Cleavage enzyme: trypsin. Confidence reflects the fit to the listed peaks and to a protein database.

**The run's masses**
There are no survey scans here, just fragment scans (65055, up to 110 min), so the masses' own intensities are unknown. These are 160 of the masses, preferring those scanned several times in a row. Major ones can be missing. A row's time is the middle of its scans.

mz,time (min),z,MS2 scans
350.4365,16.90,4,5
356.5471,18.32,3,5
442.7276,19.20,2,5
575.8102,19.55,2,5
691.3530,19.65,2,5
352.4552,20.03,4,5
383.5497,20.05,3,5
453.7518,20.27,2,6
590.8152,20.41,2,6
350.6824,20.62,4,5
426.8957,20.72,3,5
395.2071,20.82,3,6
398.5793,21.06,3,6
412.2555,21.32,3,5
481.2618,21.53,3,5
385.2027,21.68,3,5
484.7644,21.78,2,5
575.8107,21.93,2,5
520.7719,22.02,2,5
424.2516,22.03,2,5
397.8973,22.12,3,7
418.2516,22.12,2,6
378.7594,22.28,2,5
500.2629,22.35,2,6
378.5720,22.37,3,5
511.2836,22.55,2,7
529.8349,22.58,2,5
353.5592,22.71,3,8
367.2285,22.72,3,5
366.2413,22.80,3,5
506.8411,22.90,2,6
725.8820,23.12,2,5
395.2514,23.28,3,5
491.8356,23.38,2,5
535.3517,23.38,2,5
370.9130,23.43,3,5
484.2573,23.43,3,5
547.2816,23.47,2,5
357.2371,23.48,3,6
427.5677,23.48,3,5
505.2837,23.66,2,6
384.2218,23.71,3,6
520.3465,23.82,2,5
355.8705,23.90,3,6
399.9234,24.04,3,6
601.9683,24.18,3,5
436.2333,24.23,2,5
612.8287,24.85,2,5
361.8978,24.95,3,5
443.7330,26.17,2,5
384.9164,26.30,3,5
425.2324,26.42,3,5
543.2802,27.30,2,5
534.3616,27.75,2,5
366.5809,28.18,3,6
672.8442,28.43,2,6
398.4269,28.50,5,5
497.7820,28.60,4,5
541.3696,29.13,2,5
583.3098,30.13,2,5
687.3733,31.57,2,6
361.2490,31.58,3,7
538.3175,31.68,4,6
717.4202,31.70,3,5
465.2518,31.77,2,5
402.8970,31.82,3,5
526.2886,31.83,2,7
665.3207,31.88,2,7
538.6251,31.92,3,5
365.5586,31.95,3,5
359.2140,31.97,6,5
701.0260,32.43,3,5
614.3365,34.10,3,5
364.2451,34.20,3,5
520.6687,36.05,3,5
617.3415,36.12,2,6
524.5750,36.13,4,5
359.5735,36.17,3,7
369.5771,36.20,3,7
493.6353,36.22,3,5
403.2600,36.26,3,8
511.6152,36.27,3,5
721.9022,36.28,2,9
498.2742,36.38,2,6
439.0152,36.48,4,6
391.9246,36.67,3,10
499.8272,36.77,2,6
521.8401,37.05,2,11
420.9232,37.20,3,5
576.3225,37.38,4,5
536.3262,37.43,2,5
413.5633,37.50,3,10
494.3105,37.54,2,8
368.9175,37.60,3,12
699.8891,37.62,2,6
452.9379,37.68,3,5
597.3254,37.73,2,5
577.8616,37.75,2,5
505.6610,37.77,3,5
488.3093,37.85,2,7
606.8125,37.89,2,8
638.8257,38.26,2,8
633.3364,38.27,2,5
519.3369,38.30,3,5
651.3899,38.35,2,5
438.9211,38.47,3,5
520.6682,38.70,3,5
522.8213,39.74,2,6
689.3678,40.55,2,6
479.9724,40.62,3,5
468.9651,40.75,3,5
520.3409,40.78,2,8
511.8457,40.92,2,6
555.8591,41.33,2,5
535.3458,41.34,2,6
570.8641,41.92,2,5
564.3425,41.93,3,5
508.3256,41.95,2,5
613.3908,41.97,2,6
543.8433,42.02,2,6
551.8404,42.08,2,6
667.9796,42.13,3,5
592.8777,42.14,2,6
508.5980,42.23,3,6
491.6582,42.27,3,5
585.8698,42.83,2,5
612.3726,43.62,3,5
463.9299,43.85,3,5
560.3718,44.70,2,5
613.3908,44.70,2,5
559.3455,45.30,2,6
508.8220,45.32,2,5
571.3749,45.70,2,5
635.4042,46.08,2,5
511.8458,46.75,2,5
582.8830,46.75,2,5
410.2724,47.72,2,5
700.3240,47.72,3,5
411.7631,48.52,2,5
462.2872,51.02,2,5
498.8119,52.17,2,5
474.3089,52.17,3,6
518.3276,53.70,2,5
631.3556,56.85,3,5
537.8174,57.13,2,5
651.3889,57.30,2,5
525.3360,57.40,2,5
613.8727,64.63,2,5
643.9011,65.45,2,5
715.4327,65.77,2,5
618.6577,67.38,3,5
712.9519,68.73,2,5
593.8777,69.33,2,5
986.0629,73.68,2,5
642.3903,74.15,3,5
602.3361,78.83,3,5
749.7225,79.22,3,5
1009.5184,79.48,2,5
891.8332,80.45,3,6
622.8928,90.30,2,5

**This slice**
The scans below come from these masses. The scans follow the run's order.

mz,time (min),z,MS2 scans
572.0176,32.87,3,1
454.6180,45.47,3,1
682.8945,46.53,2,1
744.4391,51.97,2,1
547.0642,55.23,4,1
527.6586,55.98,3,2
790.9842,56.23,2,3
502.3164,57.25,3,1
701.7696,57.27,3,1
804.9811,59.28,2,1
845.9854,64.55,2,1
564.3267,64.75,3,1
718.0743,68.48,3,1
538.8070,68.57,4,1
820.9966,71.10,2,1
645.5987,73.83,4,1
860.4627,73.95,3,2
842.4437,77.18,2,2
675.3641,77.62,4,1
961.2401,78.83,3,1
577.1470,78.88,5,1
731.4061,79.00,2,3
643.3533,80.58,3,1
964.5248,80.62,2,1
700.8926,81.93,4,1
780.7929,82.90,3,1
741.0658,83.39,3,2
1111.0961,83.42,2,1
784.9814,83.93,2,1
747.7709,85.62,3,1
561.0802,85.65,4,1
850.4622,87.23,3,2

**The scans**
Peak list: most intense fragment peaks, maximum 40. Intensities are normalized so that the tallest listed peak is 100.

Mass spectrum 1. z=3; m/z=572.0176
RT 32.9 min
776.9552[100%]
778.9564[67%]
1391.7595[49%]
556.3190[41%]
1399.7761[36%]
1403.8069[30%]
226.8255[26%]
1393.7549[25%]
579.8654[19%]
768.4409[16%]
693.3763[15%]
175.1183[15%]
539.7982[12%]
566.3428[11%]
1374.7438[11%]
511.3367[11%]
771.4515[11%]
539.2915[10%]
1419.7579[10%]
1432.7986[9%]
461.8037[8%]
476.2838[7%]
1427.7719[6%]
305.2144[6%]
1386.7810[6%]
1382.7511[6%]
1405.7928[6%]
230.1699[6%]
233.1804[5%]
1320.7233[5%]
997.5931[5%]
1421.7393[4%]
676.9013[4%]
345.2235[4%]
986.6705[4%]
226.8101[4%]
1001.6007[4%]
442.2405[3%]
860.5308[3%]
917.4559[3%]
Assignment: [TMTpro]-GQK[TMTpro]VHPNGIR (0.99)
Matched peaks: y1 175.1183; y3 345.2235; y5 556.3190; y6 693.3763; y9^2+ 676.9013; b3^2+ 461.8037; b4^2+ 511.3367; b5^2+ 579.8654; y4-NH3 442.2405; y5-NH3 539.2915; precursor-NH3^3+ 566.3428; whole tag 305.2144

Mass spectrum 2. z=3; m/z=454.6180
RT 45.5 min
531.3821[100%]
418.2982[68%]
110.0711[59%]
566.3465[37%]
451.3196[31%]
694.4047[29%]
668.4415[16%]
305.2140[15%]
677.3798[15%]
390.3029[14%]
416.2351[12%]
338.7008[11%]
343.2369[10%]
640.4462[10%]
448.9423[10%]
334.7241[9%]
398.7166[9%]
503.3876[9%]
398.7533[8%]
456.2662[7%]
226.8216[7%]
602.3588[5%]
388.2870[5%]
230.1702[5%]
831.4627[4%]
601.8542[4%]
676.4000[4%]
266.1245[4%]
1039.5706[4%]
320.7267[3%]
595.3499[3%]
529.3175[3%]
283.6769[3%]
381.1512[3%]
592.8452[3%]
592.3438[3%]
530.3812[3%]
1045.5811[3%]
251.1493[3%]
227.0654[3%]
Assignment: [TMTpro]-LLHGDAK[TMTpro] (0.65); else [TMTpro]-LLHGADK[TMTpro] (0.30)
The peaks leave doubt about the order of one residue pair.
Matched peaks (first sequence): y1 451.3196; y4 694.4047; y5 831.4627; y5^2+ 416.2351; b1 418.2982; b2 531.3821; b3 668.4415; b3^2+ 334.7241; b6^2+ 456.2662; y4-H2O 676.4000; y4-NH3 677.3798; y4-H2O^2+ 338.7008; a1 390.3029; a2 503.3876; a3 640.4462; precursor-NH3^3+ 448.9423; int. LH 251.1493; int. HGDA 381.1512; immonium H 110.0711; whole tag 305.2140

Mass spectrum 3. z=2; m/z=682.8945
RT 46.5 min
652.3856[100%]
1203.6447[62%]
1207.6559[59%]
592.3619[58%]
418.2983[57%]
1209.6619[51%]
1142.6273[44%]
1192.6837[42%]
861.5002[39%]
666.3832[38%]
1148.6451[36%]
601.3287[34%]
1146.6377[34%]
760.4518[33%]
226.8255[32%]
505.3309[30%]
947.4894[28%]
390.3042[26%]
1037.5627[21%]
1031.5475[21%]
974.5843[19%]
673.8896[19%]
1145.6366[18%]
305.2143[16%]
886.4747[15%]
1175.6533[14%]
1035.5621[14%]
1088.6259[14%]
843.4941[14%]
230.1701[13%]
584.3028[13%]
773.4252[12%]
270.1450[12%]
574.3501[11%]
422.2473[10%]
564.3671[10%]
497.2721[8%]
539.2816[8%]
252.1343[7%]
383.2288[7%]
Assignment: unidentified

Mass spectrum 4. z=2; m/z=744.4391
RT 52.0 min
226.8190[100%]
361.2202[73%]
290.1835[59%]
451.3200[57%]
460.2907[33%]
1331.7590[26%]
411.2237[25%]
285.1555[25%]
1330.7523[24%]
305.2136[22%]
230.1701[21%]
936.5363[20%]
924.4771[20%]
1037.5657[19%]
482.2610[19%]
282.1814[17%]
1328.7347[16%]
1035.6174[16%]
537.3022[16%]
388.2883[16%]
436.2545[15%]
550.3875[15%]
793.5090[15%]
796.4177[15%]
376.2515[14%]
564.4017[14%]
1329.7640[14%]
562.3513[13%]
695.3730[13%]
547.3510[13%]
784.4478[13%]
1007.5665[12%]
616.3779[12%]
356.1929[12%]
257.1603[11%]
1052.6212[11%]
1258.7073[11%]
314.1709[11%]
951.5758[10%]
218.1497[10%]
Assignment: [TMTpro]-MTSATQIK[TMTpro] (0.99)
Matched peaks: y1 451.3200; y2 564.4017; y4 793.5090; y6 951.5758; y7 1052.6212; b1 436.2545; b2 537.3022; b4 695.3730; b5 796.4177; b6 924.4771; b7 1037.5657; whole tag 305.2136

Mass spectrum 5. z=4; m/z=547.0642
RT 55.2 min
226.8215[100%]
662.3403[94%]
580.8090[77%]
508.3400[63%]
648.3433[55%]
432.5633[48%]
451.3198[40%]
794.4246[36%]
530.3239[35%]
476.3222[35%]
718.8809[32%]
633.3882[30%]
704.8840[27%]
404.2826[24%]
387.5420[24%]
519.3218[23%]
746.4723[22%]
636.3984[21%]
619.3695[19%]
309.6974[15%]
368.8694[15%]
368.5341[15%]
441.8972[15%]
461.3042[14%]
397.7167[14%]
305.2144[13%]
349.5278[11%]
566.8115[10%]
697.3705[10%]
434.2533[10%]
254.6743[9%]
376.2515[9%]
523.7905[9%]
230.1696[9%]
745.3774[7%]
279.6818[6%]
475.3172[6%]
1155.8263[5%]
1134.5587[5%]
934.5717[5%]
Assignment: [TMTpro]-ERFATHGGYLLQGK[TMTpro] (0.99)
Matched peaks: y1 451.3198; y2 508.3400; y2^2+ 254.6743; y3 636.3984; b1 434.2533; b6^2+ 523.7905; b6^3+ 349.5278; b7^3+ 368.5341; b8^2+ 580.8090; b8^3+ 387.5420; b9^2+ 662.3403; b9^3+ 441.8972; b10^2+ 718.8809; y3-NH3 619.3695; whole tag 305.2144; b7^3+ isotope 368.8694

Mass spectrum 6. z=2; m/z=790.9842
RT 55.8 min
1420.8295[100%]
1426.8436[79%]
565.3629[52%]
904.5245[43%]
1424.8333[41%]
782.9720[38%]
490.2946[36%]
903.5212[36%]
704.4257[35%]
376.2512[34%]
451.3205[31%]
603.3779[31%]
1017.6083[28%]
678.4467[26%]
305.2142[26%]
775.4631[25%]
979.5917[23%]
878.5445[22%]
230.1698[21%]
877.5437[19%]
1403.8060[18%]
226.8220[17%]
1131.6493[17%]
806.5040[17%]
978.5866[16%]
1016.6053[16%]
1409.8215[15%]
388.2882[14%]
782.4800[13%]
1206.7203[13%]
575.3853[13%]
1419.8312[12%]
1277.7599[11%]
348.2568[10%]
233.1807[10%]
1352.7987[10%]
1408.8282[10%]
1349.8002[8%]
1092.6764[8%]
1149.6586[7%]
Assignment: [TMTpro]-ANLTAQINK[TMTpro] (0.99)
Matched peaks: y1 451.3205; y2 565.3629; y3 678.4467; y4 806.5040; y5 877.5437; y6 978.5866; b1 376.2512; b2 490.2946; b3 603.3779; b4 704.4257; b5 775.4631; b6 903.5212; b7 1016.6053; a1 348.2568; a3 575.3853; whole tag 305.2142

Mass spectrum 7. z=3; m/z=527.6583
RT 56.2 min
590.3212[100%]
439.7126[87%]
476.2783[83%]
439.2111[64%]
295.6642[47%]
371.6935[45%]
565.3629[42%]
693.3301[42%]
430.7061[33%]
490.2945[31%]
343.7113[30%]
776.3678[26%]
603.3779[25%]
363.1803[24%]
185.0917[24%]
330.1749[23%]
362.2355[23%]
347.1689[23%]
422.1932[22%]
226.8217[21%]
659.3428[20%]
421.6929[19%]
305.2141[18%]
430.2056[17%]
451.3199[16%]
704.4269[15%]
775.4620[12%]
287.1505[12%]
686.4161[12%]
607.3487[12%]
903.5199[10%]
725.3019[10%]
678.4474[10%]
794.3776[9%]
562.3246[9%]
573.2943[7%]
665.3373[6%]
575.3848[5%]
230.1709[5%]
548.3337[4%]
The same neutral mass as scan 6, in a different charge state and at about the same time. Recurring here: that scan's b2, b3, b4, b5, b6, y1, y2 and y3.
Assignment: [TMTpro]-ANLTAQINK[TMTpro] (0.99)
Matched peaks: y1 451.3199; y2 565.3629; y3 678.4474; b2 490.2945; b3 603.3779; b4 704.4269; b5 775.4620; b6 903.5199; y2-NH3 548.3337; b4-H2O 686.4161; a3 575.3848; whole tag 305.2141

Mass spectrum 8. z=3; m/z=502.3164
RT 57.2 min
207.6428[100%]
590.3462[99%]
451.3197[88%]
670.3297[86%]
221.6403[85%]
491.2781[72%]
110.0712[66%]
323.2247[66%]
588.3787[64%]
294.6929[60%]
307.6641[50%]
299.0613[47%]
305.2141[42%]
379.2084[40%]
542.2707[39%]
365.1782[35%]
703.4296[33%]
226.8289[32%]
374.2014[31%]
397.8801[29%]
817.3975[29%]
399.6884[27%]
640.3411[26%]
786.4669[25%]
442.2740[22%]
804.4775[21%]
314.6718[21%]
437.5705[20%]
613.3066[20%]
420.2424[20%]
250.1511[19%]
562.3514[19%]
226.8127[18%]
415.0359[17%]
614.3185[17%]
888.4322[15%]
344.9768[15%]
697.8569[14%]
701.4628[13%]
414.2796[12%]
Assignment: [TMTpro]-DAVITLHK[TMTpro] (0.99)
Matched peaks: y1 451.3197; y2 588.3787; y2^2+ 294.6929; y3 701.4628; b1 420.2424; b2 491.2781; b3 590.3462; b4 703.4296; b5 804.4775; b5-H2O 786.4669; a3 562.3514; immonium H 110.0712; whole tag 305.2141

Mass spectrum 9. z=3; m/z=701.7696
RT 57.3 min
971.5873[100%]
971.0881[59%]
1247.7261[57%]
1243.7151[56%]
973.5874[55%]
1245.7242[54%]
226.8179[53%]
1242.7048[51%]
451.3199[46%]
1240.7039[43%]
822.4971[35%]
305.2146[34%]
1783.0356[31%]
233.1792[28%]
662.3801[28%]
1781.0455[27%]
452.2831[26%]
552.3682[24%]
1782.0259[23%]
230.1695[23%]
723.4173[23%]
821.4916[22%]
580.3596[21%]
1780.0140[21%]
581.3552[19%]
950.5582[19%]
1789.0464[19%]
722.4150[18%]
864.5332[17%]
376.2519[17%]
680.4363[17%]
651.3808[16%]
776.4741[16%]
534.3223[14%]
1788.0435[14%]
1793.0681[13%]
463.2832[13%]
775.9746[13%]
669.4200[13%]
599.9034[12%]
Assignment: [TMTpro]-ASAQLETIK[TMTpro]TK[TMTpro] isolated at M+1 (0.99)
Matched peaks: y1 451.3199; y2 552.3682; y5^2+ 599.9034; b1 376.2519; b2 463.2832; b3 534.3223; b4 662.3801; b9^2+ 775.9746; whole tag 305.2146; b9^2+ isotope 776.4741

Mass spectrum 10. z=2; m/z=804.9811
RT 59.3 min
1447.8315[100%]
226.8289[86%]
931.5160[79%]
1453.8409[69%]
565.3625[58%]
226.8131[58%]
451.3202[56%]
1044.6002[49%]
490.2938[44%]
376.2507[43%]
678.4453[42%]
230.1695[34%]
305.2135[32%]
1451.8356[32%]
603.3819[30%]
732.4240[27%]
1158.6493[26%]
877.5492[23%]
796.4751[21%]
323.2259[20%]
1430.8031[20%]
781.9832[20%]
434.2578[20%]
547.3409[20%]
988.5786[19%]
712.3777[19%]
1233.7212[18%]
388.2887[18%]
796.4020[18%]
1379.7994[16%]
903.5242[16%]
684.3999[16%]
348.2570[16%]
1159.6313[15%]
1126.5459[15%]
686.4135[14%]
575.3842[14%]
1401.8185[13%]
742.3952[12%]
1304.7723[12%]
Relative to scan 6, this peptide measures about 27.99 Da heavier. Recurring here: scan 6's b1, b2, b3, y1, y2, y3 and y5. Moved by the same mass: scan 6's b4 to 732.4240, b6 to 931.5160, b7 to 1044.6002.
Assignment: [TMTpro]-ANLT[Formyl]AQINK[TMTpro] (0.90)
Matched peaks: y1 451.3202; y2 565.3625; y3 678.4453; y5 877.5492; y8 1233.7212; b1 376.2507; b2 490.2938; b3 603.3819; b4 732.4240; b6 931.5160; b7 1044.6002; b8 1158.6493; y6-H2O 988.5786; a1 348.2570; a3 575.3842; a6 903.5242; precursor-NH3^2+ 796.4751; whole tag 305.2135

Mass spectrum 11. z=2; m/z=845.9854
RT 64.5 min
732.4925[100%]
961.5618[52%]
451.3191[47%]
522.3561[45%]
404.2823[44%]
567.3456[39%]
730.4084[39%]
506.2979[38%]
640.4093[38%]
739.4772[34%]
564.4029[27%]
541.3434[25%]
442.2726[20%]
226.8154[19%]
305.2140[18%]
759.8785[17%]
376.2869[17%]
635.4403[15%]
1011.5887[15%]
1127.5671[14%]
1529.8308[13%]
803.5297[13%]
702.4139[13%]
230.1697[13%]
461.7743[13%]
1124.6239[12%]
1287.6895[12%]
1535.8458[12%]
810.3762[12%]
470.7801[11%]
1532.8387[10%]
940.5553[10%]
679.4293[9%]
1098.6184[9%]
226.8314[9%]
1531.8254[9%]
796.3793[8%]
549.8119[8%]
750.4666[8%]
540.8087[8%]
Assignment: [TMTpro]-VYYPNADLK[TMTpro] (0.99)
Matched peaks: y1 451.3191; y2 564.4029; y3 679.4293; y4 750.4666; y6 961.5618; y7 1124.6239; y8 1287.6895; b1 404.2823; b2 567.3456; b3 730.4084; b7 1127.5671; a1 376.2869; a3 702.4139; whole tag 305.2140

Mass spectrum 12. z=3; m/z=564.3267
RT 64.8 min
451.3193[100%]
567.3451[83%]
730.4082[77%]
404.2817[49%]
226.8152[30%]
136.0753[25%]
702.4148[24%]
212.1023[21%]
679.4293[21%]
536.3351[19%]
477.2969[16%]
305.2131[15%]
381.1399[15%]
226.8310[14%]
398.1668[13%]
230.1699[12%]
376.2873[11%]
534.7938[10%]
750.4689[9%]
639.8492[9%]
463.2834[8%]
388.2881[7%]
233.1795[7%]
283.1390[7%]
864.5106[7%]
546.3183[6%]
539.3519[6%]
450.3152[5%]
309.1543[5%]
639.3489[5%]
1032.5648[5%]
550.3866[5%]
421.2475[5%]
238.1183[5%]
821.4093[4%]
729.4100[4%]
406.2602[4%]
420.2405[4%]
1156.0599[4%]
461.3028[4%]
The same neutral mass as scan 11, in a different charge state and at about the same time. The peaks in common include scan 11's b1, b2, b3, y1, y3 and y4.
Assignment: [TMTpro]-VYYPNADLK[TMTpro] (0.99)
Matched peaks: y1 451.3193; y3 679.4293; y4 750.4689; y5 864.5106; b1 404.2817; b2 567.3451; b3 730.4082; a1 376.2873; a2 539.3519; a3 702.4148; int. PN 212.1023; int. PNA 283.1390; int. PNAD 398.1668; immonium Y 136.0753; whole tag 305.2131

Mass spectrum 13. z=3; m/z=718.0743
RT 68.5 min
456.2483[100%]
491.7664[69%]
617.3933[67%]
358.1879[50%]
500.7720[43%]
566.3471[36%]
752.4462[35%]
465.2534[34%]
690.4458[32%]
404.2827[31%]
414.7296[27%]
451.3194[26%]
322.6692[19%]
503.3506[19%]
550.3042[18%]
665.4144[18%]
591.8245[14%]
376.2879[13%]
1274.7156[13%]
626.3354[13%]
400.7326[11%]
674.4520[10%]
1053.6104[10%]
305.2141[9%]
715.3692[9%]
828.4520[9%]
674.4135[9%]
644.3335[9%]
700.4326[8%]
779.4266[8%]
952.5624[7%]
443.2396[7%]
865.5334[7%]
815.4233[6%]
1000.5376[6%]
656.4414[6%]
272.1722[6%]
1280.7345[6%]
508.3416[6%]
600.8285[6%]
Assignment: [TMTpro]-SHDALTAVTSLSVDK[TMTpro] (0.99)
Matched peaks: y1 451.3194; y2 566.3471; y3 665.4144; y4 752.4462; y5 865.5334; y6 952.5624; y7 1053.6104; b3 644.3335; b3^2+ 322.6692; b4 715.3692; b4^2+ 358.1879; b5 828.4520; b5^2+ 414.7296; b6^2+ 465.2534; b7 1000.5376; b7^2+ 500.7720; b8^2+ 550.3042; b9^2+ 600.8285; b6-H2O^2+ 456.2483; b7-H2O^2+ 491.7664; b9-H2O^2+ 591.8245; whole tag 305.2141

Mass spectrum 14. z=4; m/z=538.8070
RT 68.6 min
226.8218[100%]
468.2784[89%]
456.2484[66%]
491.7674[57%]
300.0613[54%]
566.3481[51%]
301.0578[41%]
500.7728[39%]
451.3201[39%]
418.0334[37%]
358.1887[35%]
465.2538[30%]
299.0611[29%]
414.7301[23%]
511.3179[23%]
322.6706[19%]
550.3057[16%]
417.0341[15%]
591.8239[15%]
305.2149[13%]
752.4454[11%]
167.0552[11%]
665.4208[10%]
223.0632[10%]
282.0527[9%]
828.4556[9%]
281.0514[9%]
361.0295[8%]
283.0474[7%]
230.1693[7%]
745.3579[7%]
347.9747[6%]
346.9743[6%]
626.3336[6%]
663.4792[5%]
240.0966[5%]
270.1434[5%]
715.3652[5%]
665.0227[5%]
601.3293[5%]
The same neutral mass as scan 13, in a different charge state and at about the same time. Recurring here: that scan's b5^2+, b6^2+, b7^2+, b8^2+, y1, y2, y3 and y4.
Assignment: [TMTpro]-SHDALTAVTSLSVDK[TMTpro] (0.99)
Matched peaks: y1 451.3201; y2 566.3481; y3 665.4208; y4 752.4454; b3^2+ 322.6706; b4 715.3652; b4^2+ 358.1887; b5 828.4556; b5^2+ 414.7301; b6^2+ 465.2538; b7^2+ 500.7728; b8^2+ 550.3057; y6-NH3^2+ 468.2784; b6-H2O^2+ 456.2484; b7-H2O^2+ 491.7674; b9-H2O^2+ 591.8239; whole tag 305.2149

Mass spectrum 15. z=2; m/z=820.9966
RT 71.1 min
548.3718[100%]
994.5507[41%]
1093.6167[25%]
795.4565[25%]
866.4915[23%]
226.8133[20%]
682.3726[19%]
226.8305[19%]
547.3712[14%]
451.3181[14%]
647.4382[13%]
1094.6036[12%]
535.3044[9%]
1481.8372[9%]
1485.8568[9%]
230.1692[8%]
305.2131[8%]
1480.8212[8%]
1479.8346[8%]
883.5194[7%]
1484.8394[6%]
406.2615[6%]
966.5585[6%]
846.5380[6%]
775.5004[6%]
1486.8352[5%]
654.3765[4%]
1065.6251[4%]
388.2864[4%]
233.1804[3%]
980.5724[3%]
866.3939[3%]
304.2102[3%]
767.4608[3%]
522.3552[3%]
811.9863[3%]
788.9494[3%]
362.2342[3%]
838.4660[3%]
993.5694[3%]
Assignment: [TMTpro]-TEFLAQVPK[TMTpro] (0.99)
Matched peaks: y1 451.3181; y2 548.3718; y3 647.4382; y4 775.5004; y5 846.5380; b1 406.2615; b2 535.3044; b3 682.3726; b4 795.4565; b5 866.4915; b6 994.5507; b7 1093.6167; a3 654.3765; a4 767.4608; a6 966.5585; a7 1065.6251; precursor-H2O^2+ 811.9863; whole tag 305.2131

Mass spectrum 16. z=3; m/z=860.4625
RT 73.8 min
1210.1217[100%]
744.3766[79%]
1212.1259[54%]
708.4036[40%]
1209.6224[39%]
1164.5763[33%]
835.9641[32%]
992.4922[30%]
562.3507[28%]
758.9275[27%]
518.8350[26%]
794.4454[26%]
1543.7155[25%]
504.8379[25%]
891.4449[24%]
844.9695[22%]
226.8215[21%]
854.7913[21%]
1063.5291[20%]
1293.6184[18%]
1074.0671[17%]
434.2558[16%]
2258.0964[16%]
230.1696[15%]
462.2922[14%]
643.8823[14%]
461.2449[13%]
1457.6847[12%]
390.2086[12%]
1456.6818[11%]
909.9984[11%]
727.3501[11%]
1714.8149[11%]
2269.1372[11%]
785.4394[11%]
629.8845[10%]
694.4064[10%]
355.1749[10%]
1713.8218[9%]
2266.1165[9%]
Assignment: [TMTpro]-EK[TMTpro]GISYETATFPWAASGR (0.99)
Matched peaks: y4 390.2086; y5 461.2449; y7 744.3766; y8 891.4449; y9 992.4922; y10 1063.5291; y11 1164.5763; y12 1293.6184; y13 1456.6818; y14 1543.7155; y16 1713.8218; b1 434.2558; b3^2+ 462.2922; b4^2+ 518.8350; b5^2+ 562.3507; b6^2+ 643.8823; b7^2+ 708.4036; b8^2+ 758.9275; b9^2+ 794.4454; b10^2+ 844.9695; y7-NH3 727.3501; b9-H2O^2+ 785.4394; b10-H2O^2+ 835.9641; b11-NH3^2+ 909.9984; precursor-NH3^3+ 854.7913; int. PWA 355.1749; y13 isotope 1457.6847; y16 isotope 1714.8149

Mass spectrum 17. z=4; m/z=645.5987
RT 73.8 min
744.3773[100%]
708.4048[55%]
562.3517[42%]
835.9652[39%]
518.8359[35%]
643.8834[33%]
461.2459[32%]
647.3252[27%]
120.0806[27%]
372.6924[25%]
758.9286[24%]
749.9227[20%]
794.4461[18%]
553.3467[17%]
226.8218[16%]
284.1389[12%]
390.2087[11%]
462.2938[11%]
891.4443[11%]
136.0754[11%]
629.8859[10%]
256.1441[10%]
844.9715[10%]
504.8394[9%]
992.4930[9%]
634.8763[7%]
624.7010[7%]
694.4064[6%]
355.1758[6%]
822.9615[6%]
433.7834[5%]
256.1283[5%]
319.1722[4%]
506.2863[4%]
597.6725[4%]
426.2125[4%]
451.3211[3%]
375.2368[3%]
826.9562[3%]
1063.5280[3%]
Same neutral mass as scan 16, at another charge and at about the same time. Recurring here: that scan's b9^2+, b10^2+, y4, y5, y7, y8, y9 and y10.
Assignment: [TMTpro]-EK[TMTpro]GISYETATFPWAASGR (0.98)
Matched peaks: y3 319.1722; y4 390.2087; y5 461.2459; y6 647.3252; y7 744.3773; y7^2+ 372.6924; y8 891.4443; y9 992.4930; y10 1063.5280; b2^2+ 433.7834; b3^2+ 462.2938; b4^2+ 518.8359; b5^2+ 562.3517; b6^2+ 643.8834; b7^2+ 708.4048; b8^2+ 758.9286; b9^2+ 794.4461; b10^2+ 844.9715; b5-H2O^2+ 553.3467; b6-H2O^2+ 634.8763; b8-H2O^2+ 749.9227; b10-H2O^2+ 835.9652; int. PW-CO 256.1441; int. PW 284.1389; int. PWA 355.1758; int. PWAA 426.2125; immonium F 120.0806; immonium Y 136.0754

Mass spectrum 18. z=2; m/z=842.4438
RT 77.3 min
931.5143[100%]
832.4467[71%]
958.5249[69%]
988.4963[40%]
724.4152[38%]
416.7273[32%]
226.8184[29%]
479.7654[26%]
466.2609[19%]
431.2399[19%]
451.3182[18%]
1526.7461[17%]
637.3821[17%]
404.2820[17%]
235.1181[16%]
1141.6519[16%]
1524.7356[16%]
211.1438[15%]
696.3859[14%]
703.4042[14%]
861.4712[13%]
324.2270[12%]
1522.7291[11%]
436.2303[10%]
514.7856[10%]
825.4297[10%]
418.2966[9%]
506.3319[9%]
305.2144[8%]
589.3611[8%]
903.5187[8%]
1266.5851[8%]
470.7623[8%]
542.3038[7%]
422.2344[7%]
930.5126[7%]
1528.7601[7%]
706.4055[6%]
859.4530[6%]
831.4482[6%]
Assignment: [TMTpro]-LYDYPWPGNVR (0.90)
Matched peaks: y5 542.3038; y7 825.4297; y8 988.4963; y10 1266.5851; b1 418.2966; b3 696.3859; b4 859.4530; a4 831.4482; whole tag 305.2144

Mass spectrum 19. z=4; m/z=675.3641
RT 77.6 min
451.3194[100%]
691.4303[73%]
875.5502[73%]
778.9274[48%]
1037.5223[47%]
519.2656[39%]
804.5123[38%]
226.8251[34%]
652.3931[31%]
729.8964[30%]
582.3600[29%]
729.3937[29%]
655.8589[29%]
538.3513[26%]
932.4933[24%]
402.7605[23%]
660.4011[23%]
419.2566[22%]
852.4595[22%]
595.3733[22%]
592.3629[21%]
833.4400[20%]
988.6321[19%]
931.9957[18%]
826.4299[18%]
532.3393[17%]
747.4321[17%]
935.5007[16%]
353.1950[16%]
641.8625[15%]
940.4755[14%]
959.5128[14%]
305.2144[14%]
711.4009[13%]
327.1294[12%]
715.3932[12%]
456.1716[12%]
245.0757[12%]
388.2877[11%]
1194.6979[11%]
Assignment: [TMTpro]-NTQGAGIGLGHFVFVDEGGSK[TMTpro] (0.99)
Matched peaks: y1 451.3194; y2 538.3513; y3 595.3733; y4 652.3931; b1 419.2566; b6 833.4400; b11^2+ 655.8589; b12^2+ 729.3937; b13^2+ 778.9274; b14^2+ 852.4595; b16^2+ 959.5128; whole tag 305.2144; b12^2+ isotope 729.8964
Probable co-eluting peptide: [TMTpro]-TVSVLALPNDEMK[TMTpro] (3+, m/z 675.72): y2 582.3600; b3 592.3629; b4 691.4303; y3 711.4009; b5 804.5123; y4 826.4299; b6 875.5502; y5 940.4755; b7 988.6321; y6 1037.5223

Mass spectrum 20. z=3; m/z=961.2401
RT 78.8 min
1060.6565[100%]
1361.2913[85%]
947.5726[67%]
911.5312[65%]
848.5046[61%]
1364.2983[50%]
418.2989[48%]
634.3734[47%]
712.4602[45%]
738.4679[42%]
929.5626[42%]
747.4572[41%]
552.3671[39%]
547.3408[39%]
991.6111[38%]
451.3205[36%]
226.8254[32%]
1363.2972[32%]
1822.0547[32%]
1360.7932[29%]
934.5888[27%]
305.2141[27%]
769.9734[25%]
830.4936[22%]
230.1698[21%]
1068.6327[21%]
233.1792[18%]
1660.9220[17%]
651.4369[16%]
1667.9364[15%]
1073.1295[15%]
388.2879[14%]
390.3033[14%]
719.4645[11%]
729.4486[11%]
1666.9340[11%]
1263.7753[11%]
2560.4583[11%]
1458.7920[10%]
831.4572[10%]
Assignment: [TMTpro]-LESITVLPADDK[TMTpro]GPVSVTK[TMTpro] (0.99)
Matched peaks: y1 451.3205; y2 552.3671; y3 651.4369; y4 738.4679; y6 934.5888; y7 991.6111; y8^2+ 712.4602; y9^2+ 769.9734; y12 1822.0547; y12^2+ 911.5312; b1 418.2989; b2 547.3408; b3 634.3734; b4 747.4572; b5 848.5046; b6 947.5726; b7 1060.6565; b11 1458.7920; b4-H2O 729.4486; b5-H2O 830.4936; b6-H2O 929.5626; a1 390.3033; a4 719.4645; int. PADDK[TMTpro] 831.4572; whole tag 305.2141

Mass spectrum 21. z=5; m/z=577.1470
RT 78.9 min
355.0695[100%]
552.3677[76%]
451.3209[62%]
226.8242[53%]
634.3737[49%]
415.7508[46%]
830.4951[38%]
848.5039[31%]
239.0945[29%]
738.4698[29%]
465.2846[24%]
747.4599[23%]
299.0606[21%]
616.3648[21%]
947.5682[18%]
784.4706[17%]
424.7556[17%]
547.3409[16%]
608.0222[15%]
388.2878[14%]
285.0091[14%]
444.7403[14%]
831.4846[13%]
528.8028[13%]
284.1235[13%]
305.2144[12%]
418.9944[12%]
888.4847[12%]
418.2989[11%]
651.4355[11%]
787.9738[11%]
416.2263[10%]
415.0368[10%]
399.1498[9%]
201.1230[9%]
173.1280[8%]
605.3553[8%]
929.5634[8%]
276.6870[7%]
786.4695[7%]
The same neutral mass as scan 20, in a different charge state and at about the same time. Shared peaks include scan 20's b3, b4, b5, b6, y1, y2, y3 and y4.
Assignment: [TMTpro]-LESITVLPADDK[TMTpro]GPVSVTK[TMTpro] (0.99)
Matched peaks: y1 451.3209; y2 552.3677; y2^2+ 276.6870; y3 651.4355; y4 738.4698; y12^3+ 608.0222; b1 418.2989; b2 547.3409; b3 634.3737; b4 747.4599; b5 848.5039; b6 947.5682; b3-H2O 616.3648; b5-H2O 830.4951; b6-H2O 929.5634; int. SI-CO 173.1280; int. SI 201.1230; int. PAD 284.1235; int. PADD 399.1498; int. DK[TMTpro]G 605.3553; whole tag 305.2144

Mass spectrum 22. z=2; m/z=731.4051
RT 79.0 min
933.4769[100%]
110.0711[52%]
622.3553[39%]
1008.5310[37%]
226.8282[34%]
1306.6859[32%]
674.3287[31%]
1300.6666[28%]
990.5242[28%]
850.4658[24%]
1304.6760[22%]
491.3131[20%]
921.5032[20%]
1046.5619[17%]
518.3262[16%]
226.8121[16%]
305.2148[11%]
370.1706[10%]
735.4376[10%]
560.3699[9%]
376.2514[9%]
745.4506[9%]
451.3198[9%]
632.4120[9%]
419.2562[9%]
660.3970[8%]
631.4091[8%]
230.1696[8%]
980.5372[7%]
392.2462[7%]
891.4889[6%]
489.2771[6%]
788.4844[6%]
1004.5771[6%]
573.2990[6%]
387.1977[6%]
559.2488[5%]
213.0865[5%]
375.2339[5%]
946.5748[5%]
Assignment: [TMTpro]-AALIDCLAPDR (0.85)
Matched peaks: y3 387.1977; y6 674.3287; b1 376.2514; b3 560.3699; b5 788.4844; b6 891.4889; b7 1004.5771; y3-NH3 370.1706; whole tag 305.2148

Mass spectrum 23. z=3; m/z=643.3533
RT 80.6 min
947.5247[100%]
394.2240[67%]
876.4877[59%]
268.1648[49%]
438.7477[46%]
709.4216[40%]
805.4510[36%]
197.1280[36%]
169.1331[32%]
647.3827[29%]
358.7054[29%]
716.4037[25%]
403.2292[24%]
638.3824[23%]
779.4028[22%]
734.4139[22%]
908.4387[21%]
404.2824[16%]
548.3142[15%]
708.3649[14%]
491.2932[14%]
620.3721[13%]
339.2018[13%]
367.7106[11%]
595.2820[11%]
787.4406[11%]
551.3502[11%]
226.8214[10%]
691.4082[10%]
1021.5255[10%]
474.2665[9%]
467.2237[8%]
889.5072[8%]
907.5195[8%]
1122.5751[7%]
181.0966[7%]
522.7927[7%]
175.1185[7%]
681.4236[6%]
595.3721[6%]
Assignment: [TMTpro]-VFSAPTLEAIQYER (0.99)
Matched peaks: y1 175.1185; y3 467.2237; y4 595.2820; y5 708.3649; y6 779.4028; y7 908.4387; y8 1021.5255; y9 1122.5751; b1 404.2824; b2 551.3502; b3 638.3824; b4 709.4216; b6 907.5195; b3-H2O 620.3721; b4-H2O 691.4082; b6-H2O 889.5072; a4 681.4236

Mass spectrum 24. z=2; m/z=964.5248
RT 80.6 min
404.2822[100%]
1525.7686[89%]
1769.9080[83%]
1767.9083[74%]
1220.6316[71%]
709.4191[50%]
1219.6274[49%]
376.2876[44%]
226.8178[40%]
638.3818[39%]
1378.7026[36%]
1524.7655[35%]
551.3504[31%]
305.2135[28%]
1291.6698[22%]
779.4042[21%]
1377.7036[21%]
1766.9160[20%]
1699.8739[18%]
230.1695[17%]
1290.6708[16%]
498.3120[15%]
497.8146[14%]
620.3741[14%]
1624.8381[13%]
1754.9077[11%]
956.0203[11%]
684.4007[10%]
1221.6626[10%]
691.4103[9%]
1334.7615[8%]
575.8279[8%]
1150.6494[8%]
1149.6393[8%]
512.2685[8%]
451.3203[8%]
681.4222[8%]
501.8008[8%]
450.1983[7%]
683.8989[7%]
The same neutral mass as scan 23, at another charge and at about the same time. The peaks in common include scan 23's b1, b2, b3, b4 and y6.
Assignment: [TMTpro]-VFSAPTLEAIQYER (0.90)
Matched peaks: y6 779.4042; y10 1219.6274; y11 1290.6708; y12 1377.7036; y13 1524.7655; b1 404.2822; b2 551.3504; b3 638.3818; b4 709.4191; b8 1149.6393; y3-NH3 450.1983; b3-H2O 620.3741; b4-H2O 691.4103; a1 376.2876; a4 681.4222; int. PTLEA 512.2685; whole tag 305.2135; b8 isotope 1150.6494; y10 isotope 1220.6316; y11 isotope 1291.6698

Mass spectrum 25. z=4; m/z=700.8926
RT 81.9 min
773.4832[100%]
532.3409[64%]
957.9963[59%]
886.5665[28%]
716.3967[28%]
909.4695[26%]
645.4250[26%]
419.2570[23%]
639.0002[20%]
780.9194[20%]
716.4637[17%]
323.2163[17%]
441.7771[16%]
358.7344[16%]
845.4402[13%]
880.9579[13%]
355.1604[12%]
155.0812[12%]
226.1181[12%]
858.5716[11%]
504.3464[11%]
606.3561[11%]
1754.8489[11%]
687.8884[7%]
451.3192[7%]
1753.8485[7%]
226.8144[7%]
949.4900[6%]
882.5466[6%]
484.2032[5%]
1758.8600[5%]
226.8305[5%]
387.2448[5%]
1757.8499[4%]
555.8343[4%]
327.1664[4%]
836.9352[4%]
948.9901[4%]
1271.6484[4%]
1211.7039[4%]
Assignment: [TMTpro]-NIIAGLPGAEEGYTLDQFRK[TMTpro] (0.99)
Matched peaks: y1 451.3192; y4 882.5466; y4^2+ 441.7771; y6^2+ 555.8343; y7 1211.7039; y7^2+ 606.3561; y8^2+ 687.8884; y9^2+ 716.3967; y10^2+ 780.9194; y11^2+ 845.4402; y12^2+ 880.9579; y13^2+ 909.4695; y14^2+ 957.9963; y14^3+ 639.0002; b1 419.2570; b2 532.3409; b3 645.4250; b4 716.4637; b5 773.4832; b6 886.5665; y11-NH3^2+ 836.9352; y14-H2O^2+ 948.9901; y14-NH3^2+ 949.4900; a2 504.3464; a6 858.5716; int. PG 155.0812; int. PGA 226.1181; int. PGAE 355.1604; int. PGAEE 484.2032

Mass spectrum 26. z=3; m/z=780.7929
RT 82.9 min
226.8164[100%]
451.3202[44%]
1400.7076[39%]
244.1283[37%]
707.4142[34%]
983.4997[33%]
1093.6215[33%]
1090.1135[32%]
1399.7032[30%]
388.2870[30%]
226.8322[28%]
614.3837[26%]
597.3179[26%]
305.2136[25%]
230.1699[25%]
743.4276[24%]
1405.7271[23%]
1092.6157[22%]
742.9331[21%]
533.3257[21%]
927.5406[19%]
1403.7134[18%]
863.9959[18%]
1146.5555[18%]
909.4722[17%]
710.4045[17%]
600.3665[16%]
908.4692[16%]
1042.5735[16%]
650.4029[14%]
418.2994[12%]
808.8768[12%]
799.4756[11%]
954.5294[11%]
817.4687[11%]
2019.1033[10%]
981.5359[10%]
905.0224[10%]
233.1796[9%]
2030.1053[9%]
Assignment: [TMTpro]-IDK[TMTpro]SFVDALEYK[TMTpro] (0.99)
Matched peaks: y1 451.3202; y2 614.3837; y3 743.4276; y5 927.5406; y6 1042.5735; b1 418.2994; b2 533.3257; b5^2+ 600.3665; b7^2+ 707.4142; b8^2+ 742.9331; b9^2+ 799.4756; b10^2+ 863.9959; whole tag 305.2136

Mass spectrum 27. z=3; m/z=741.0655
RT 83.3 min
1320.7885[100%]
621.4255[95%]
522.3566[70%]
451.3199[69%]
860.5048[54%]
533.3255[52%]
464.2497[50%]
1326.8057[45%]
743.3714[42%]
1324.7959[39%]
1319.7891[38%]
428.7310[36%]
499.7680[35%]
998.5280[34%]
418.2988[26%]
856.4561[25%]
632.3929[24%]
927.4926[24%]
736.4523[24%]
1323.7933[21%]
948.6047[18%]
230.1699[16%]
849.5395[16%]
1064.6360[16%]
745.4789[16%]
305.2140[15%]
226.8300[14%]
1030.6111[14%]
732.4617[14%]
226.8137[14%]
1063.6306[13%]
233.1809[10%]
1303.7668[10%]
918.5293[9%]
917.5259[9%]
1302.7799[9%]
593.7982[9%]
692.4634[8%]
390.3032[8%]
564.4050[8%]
Assignment: [TMTpro]-YGSMIAAMGVEDAVAK[TMTpro] (0.65); else [TMTpro]-YGSMLAAMGVEDAVAK[TMTpro] (0.35)
Leucine and isoleucine cannot be told apart here.
Matched peaks (first sequence): y1 451.3199; y2 522.3566; y3 621.4255; y4 692.4634; b4 743.3714; b5 856.4561; b6 927.4926; b7 998.5280; y6-H2O 918.5293; whole tag 305.2140
Probable co-eluting peptide: [TMTpro]-LDVLDGLK[TMTpro] (2+, m/z 740.97): b2 533.3255; y2 564.4050; b3 632.3929; y4 736.4523; b4 745.4789; y5 849.5395; b5 860.5048; b6 917.5259; y6 948.6047; b7 1030.6111; y7 1063.6306

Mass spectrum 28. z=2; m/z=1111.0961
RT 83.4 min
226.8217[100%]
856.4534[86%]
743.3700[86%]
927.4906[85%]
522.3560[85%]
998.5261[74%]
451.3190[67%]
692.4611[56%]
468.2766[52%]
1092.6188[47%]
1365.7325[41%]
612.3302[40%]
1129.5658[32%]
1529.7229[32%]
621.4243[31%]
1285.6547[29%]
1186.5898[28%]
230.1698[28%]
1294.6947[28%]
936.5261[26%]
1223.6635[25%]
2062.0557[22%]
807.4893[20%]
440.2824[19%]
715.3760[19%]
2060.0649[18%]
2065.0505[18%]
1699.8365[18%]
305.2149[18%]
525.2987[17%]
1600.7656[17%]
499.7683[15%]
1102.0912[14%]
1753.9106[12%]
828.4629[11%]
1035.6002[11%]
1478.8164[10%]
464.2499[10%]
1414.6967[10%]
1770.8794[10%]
Assignment: [TMTpro]-YGSMIAAMGVEDAVAK[TMTpro] (0.65); else [TMTpro]-YGSMLAAMGVEDAVAK[TMTpro] (0.35)
Leucine and isoleucine cannot be told apart here.
Matched peaks (first sequence): y1 451.3190; y2 522.3560; y3 621.4243; y4 692.4611; y5 807.4893; y6 936.5261; y7 1035.6002; y8 1092.6188; y9 1223.6635; y10 1294.6947; y11 1365.7325; y12 1478.8164; y15 1753.9106; b1 468.2766; b2 525.2987; b3 612.3302; b4 743.3700; b5 856.4534; b6 927.4906; b7 998.5261; b8 1129.5658; b9 1186.5898; b10 1285.6547; b11 1414.6967; b12 1529.7229; b13 1600.7656; b14 1699.8365; b15 1770.8794; a1 440.2824; a4 715.3760; a5 828.4629; precursor-H2O^2+ 1102.0912; whole tag 305.2149

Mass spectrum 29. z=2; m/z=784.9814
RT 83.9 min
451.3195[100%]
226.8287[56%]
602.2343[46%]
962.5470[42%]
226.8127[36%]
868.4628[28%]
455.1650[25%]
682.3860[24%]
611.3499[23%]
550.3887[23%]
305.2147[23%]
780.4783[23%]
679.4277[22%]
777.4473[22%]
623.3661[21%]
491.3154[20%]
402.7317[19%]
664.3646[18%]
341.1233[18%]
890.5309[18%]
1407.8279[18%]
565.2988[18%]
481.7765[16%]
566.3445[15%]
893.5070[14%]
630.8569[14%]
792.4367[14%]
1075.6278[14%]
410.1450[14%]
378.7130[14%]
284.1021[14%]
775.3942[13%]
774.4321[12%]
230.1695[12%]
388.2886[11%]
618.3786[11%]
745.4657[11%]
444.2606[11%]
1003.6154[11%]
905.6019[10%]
Assignment: [TMTpro]-MQ[Deamidated]VILLDK[TMTpro] (0.95)
Matched peaks: y1 451.3195; y2 566.3445; y3 679.4277; y5 905.6019; b2 565.2988; b3 664.3646; b4 777.4473; b5 890.5309; b6 1003.6154; whole tag 305.2147

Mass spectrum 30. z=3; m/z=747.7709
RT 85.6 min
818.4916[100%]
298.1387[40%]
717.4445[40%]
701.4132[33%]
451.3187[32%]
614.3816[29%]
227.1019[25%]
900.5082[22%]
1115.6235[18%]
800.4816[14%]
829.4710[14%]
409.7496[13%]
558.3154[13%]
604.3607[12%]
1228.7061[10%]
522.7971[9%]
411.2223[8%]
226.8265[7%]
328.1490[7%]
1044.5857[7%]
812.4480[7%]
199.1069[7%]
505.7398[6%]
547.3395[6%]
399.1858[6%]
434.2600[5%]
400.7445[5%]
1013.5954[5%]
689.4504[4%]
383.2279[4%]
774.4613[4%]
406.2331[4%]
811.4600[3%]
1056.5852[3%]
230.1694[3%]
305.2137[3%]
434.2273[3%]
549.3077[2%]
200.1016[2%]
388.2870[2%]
Assignment: [TMTpro]-ELGITPEALIAQSYK[TMTpro] (0.99)
Matched peaks: y1 451.3187; y2 614.3816; y3 701.4132; y4 829.4710; y5 900.5082; y6 1013.5954; b1 434.2600; b2 547.3395; b3 604.3607; b4 717.4445; b5 818.4916; b7 1044.5857; b8 1115.6235; b9 1228.7061; y4-H2O 811.4600; y4-NH3 812.4480; y4-H2O^2+ 406.2331; b5-H2O 800.4816; a4 689.4504; int. TP 199.1069; int. AQ 200.1016; int. PE 227.1019; int. PEA 298.1387; int. TPE 328.1490; int. TPEA 399.1858; int. PEAL 411.2223; whole tag 305.2137

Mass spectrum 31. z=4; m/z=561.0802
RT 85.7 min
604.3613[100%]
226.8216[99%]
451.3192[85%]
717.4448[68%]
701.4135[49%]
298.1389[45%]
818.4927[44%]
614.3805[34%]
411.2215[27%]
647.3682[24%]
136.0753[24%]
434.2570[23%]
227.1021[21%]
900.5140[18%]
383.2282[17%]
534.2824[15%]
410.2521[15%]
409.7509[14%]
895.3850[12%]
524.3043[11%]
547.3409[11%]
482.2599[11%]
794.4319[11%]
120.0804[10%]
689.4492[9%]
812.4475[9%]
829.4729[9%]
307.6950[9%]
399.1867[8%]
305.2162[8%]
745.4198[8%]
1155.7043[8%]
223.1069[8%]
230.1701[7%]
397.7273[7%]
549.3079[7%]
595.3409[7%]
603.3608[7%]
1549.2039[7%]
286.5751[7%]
Same neutral mass as scan 30, in a different charge state and at about the same time. The peaks in common include scan 30's b3, b4, b5, y1, y2, y3, y4 and y5.
Assignment: [TMTpro]-ELGITPEALIAQSYK[TMTpro] (0.99)
Matched peaks: y1 451.3192; y2 614.3805; y2^2+ 307.6950; y3 701.4135; y4 829.4729; y5 900.5140; b1 434.2570; b2 547.3409; b3 604.3613; b4 717.4448; b5 818.4927; y4-NH3 812.4475; a4 689.4492; int. PE 227.1021; int. PEA 298.1389; int. TPEA 399.1867; int. PEAL 411.2215; int. PEALI 524.3043; int. PEALIA 595.3409; immonium Y 136.0753; whole tag 305.2162

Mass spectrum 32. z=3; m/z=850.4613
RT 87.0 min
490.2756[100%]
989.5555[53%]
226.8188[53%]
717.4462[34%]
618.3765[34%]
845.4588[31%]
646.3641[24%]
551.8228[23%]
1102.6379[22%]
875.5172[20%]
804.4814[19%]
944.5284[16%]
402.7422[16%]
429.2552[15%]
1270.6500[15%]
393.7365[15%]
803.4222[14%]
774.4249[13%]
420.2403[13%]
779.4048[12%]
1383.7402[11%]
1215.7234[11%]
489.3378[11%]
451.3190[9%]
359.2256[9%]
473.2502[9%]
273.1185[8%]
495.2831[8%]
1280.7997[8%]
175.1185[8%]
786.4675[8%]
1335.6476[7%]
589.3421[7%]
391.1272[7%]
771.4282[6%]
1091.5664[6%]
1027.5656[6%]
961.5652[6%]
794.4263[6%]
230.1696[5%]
Assignment: [TMTpro]-LAEVSANIIDQM[Oxidation]VAQGVPFAR (0.99)
Matched peaks: y1 175.1185; y4 490.2756; y5 589.3421; y6 646.3641; y7 774.4249; y8 845.4588; y9 944.5284; y10 1091.5664; b2 489.3378; b3 618.3765; b4 717.4462; b5 804.4814; b6 875.5172; b7 989.5555; b8 1102.6379; b9 1215.7234; y4-NH3 473.2502; y10-CH4SO 1027.5656; y12-CH4SO 1270.6500; y13-CH4SO 1383.7402; b5-H2O 786.4675; a7 961.5652; int. SAN 273.1185; int. DQM[Oxidation] 391.1272

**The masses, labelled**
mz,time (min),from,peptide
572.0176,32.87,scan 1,[TMTpro]-GQK[TMTpro]VHPNGIR
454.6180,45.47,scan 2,[TMTpro]-LLHGDAK[TMTpro] (uncertain)
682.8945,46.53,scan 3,unassigned
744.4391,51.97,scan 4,[TMTpro]-MTSATQIK[TMTpro]
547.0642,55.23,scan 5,[TMTpro]-ERFATHGGYLLQGK[TMTpro]
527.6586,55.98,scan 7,[TMTpro]-ANLTAQINK[TMTpro]
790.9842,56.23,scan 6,[TMTpro]-ANLTAQINK[TMTpro]
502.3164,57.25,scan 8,[TMTpro]-DAVITLHK[TMTpro]
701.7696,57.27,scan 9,[TMTpro]-ASAQLETIK[TMTpro]TK[TMTpro] isolated at M+1
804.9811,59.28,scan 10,[TMTpro]-ANLT[Formyl]AQINK[TMTpro]
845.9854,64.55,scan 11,[TMTpro]-VYYPNADLK[TMTpro]
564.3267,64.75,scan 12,[TMTpro]-VYYPNADLK[TMTpro]
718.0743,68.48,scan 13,[TMTpro]-SHDALTAVTSLSVDK[TMTpro]
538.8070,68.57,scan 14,[TMTpro]-SHDALTAVTSLSVDK[TMTpro]
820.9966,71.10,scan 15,[TMTpro]-TEFLAQVPK[TMTpro]
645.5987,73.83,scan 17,[TMTpro]-EK[TMTpro]GISYETATFPWAASGR
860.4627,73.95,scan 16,[TMTpro]-EK[TMTpro]GISYETATFPWAASGR
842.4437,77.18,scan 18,[TMTpro]-LYDYPWPGNVR
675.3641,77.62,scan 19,[TMTpro]-NTQGAGIGLGHFVFVDEGGSK[TMTpro]
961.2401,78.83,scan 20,[TMTpro]-LESITVLPADDK[TMTpro]GPVSVTK[TMTpro]
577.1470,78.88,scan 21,[TMTpro]-LESITVLPADDK[TMTpro]GPVSVTK[TMTpro]
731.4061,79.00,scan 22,[TMTpro]-AALIDCLAPDR
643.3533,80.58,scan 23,[TMTpro]-VFSAPTLEAIQYER
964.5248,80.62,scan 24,[TMTpro]-VFSAPTLEAIQYER
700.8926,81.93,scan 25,[TMTpro]-NIIAGLPGAEEGYTLDQFRK[TMTpro]
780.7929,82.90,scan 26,[TMTpro]-IDK[TMTpro]SFVDALEYK[TMTpro]
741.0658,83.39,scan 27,[TMTpro]-YGSMIAAMGVEDAVAK[TMTpro] (I or L uncertain)
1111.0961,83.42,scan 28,[TMTpro]-YGSMIAAMGVEDAVAK[TMTpro] (I or L uncertain)
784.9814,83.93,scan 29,[TMTpro]-MQ[Deamidated]VILLDK[TMTpro]
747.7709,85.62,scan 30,[TMTpro]-ELGITPEALIAQSYK[TMTpro]
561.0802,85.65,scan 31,[TMTpro]-ELGITPEALIAQSYK[TMTpro]
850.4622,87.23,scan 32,[TMTpro]-LAEVSANIIDQM[Oxidation]VAQGVPFAR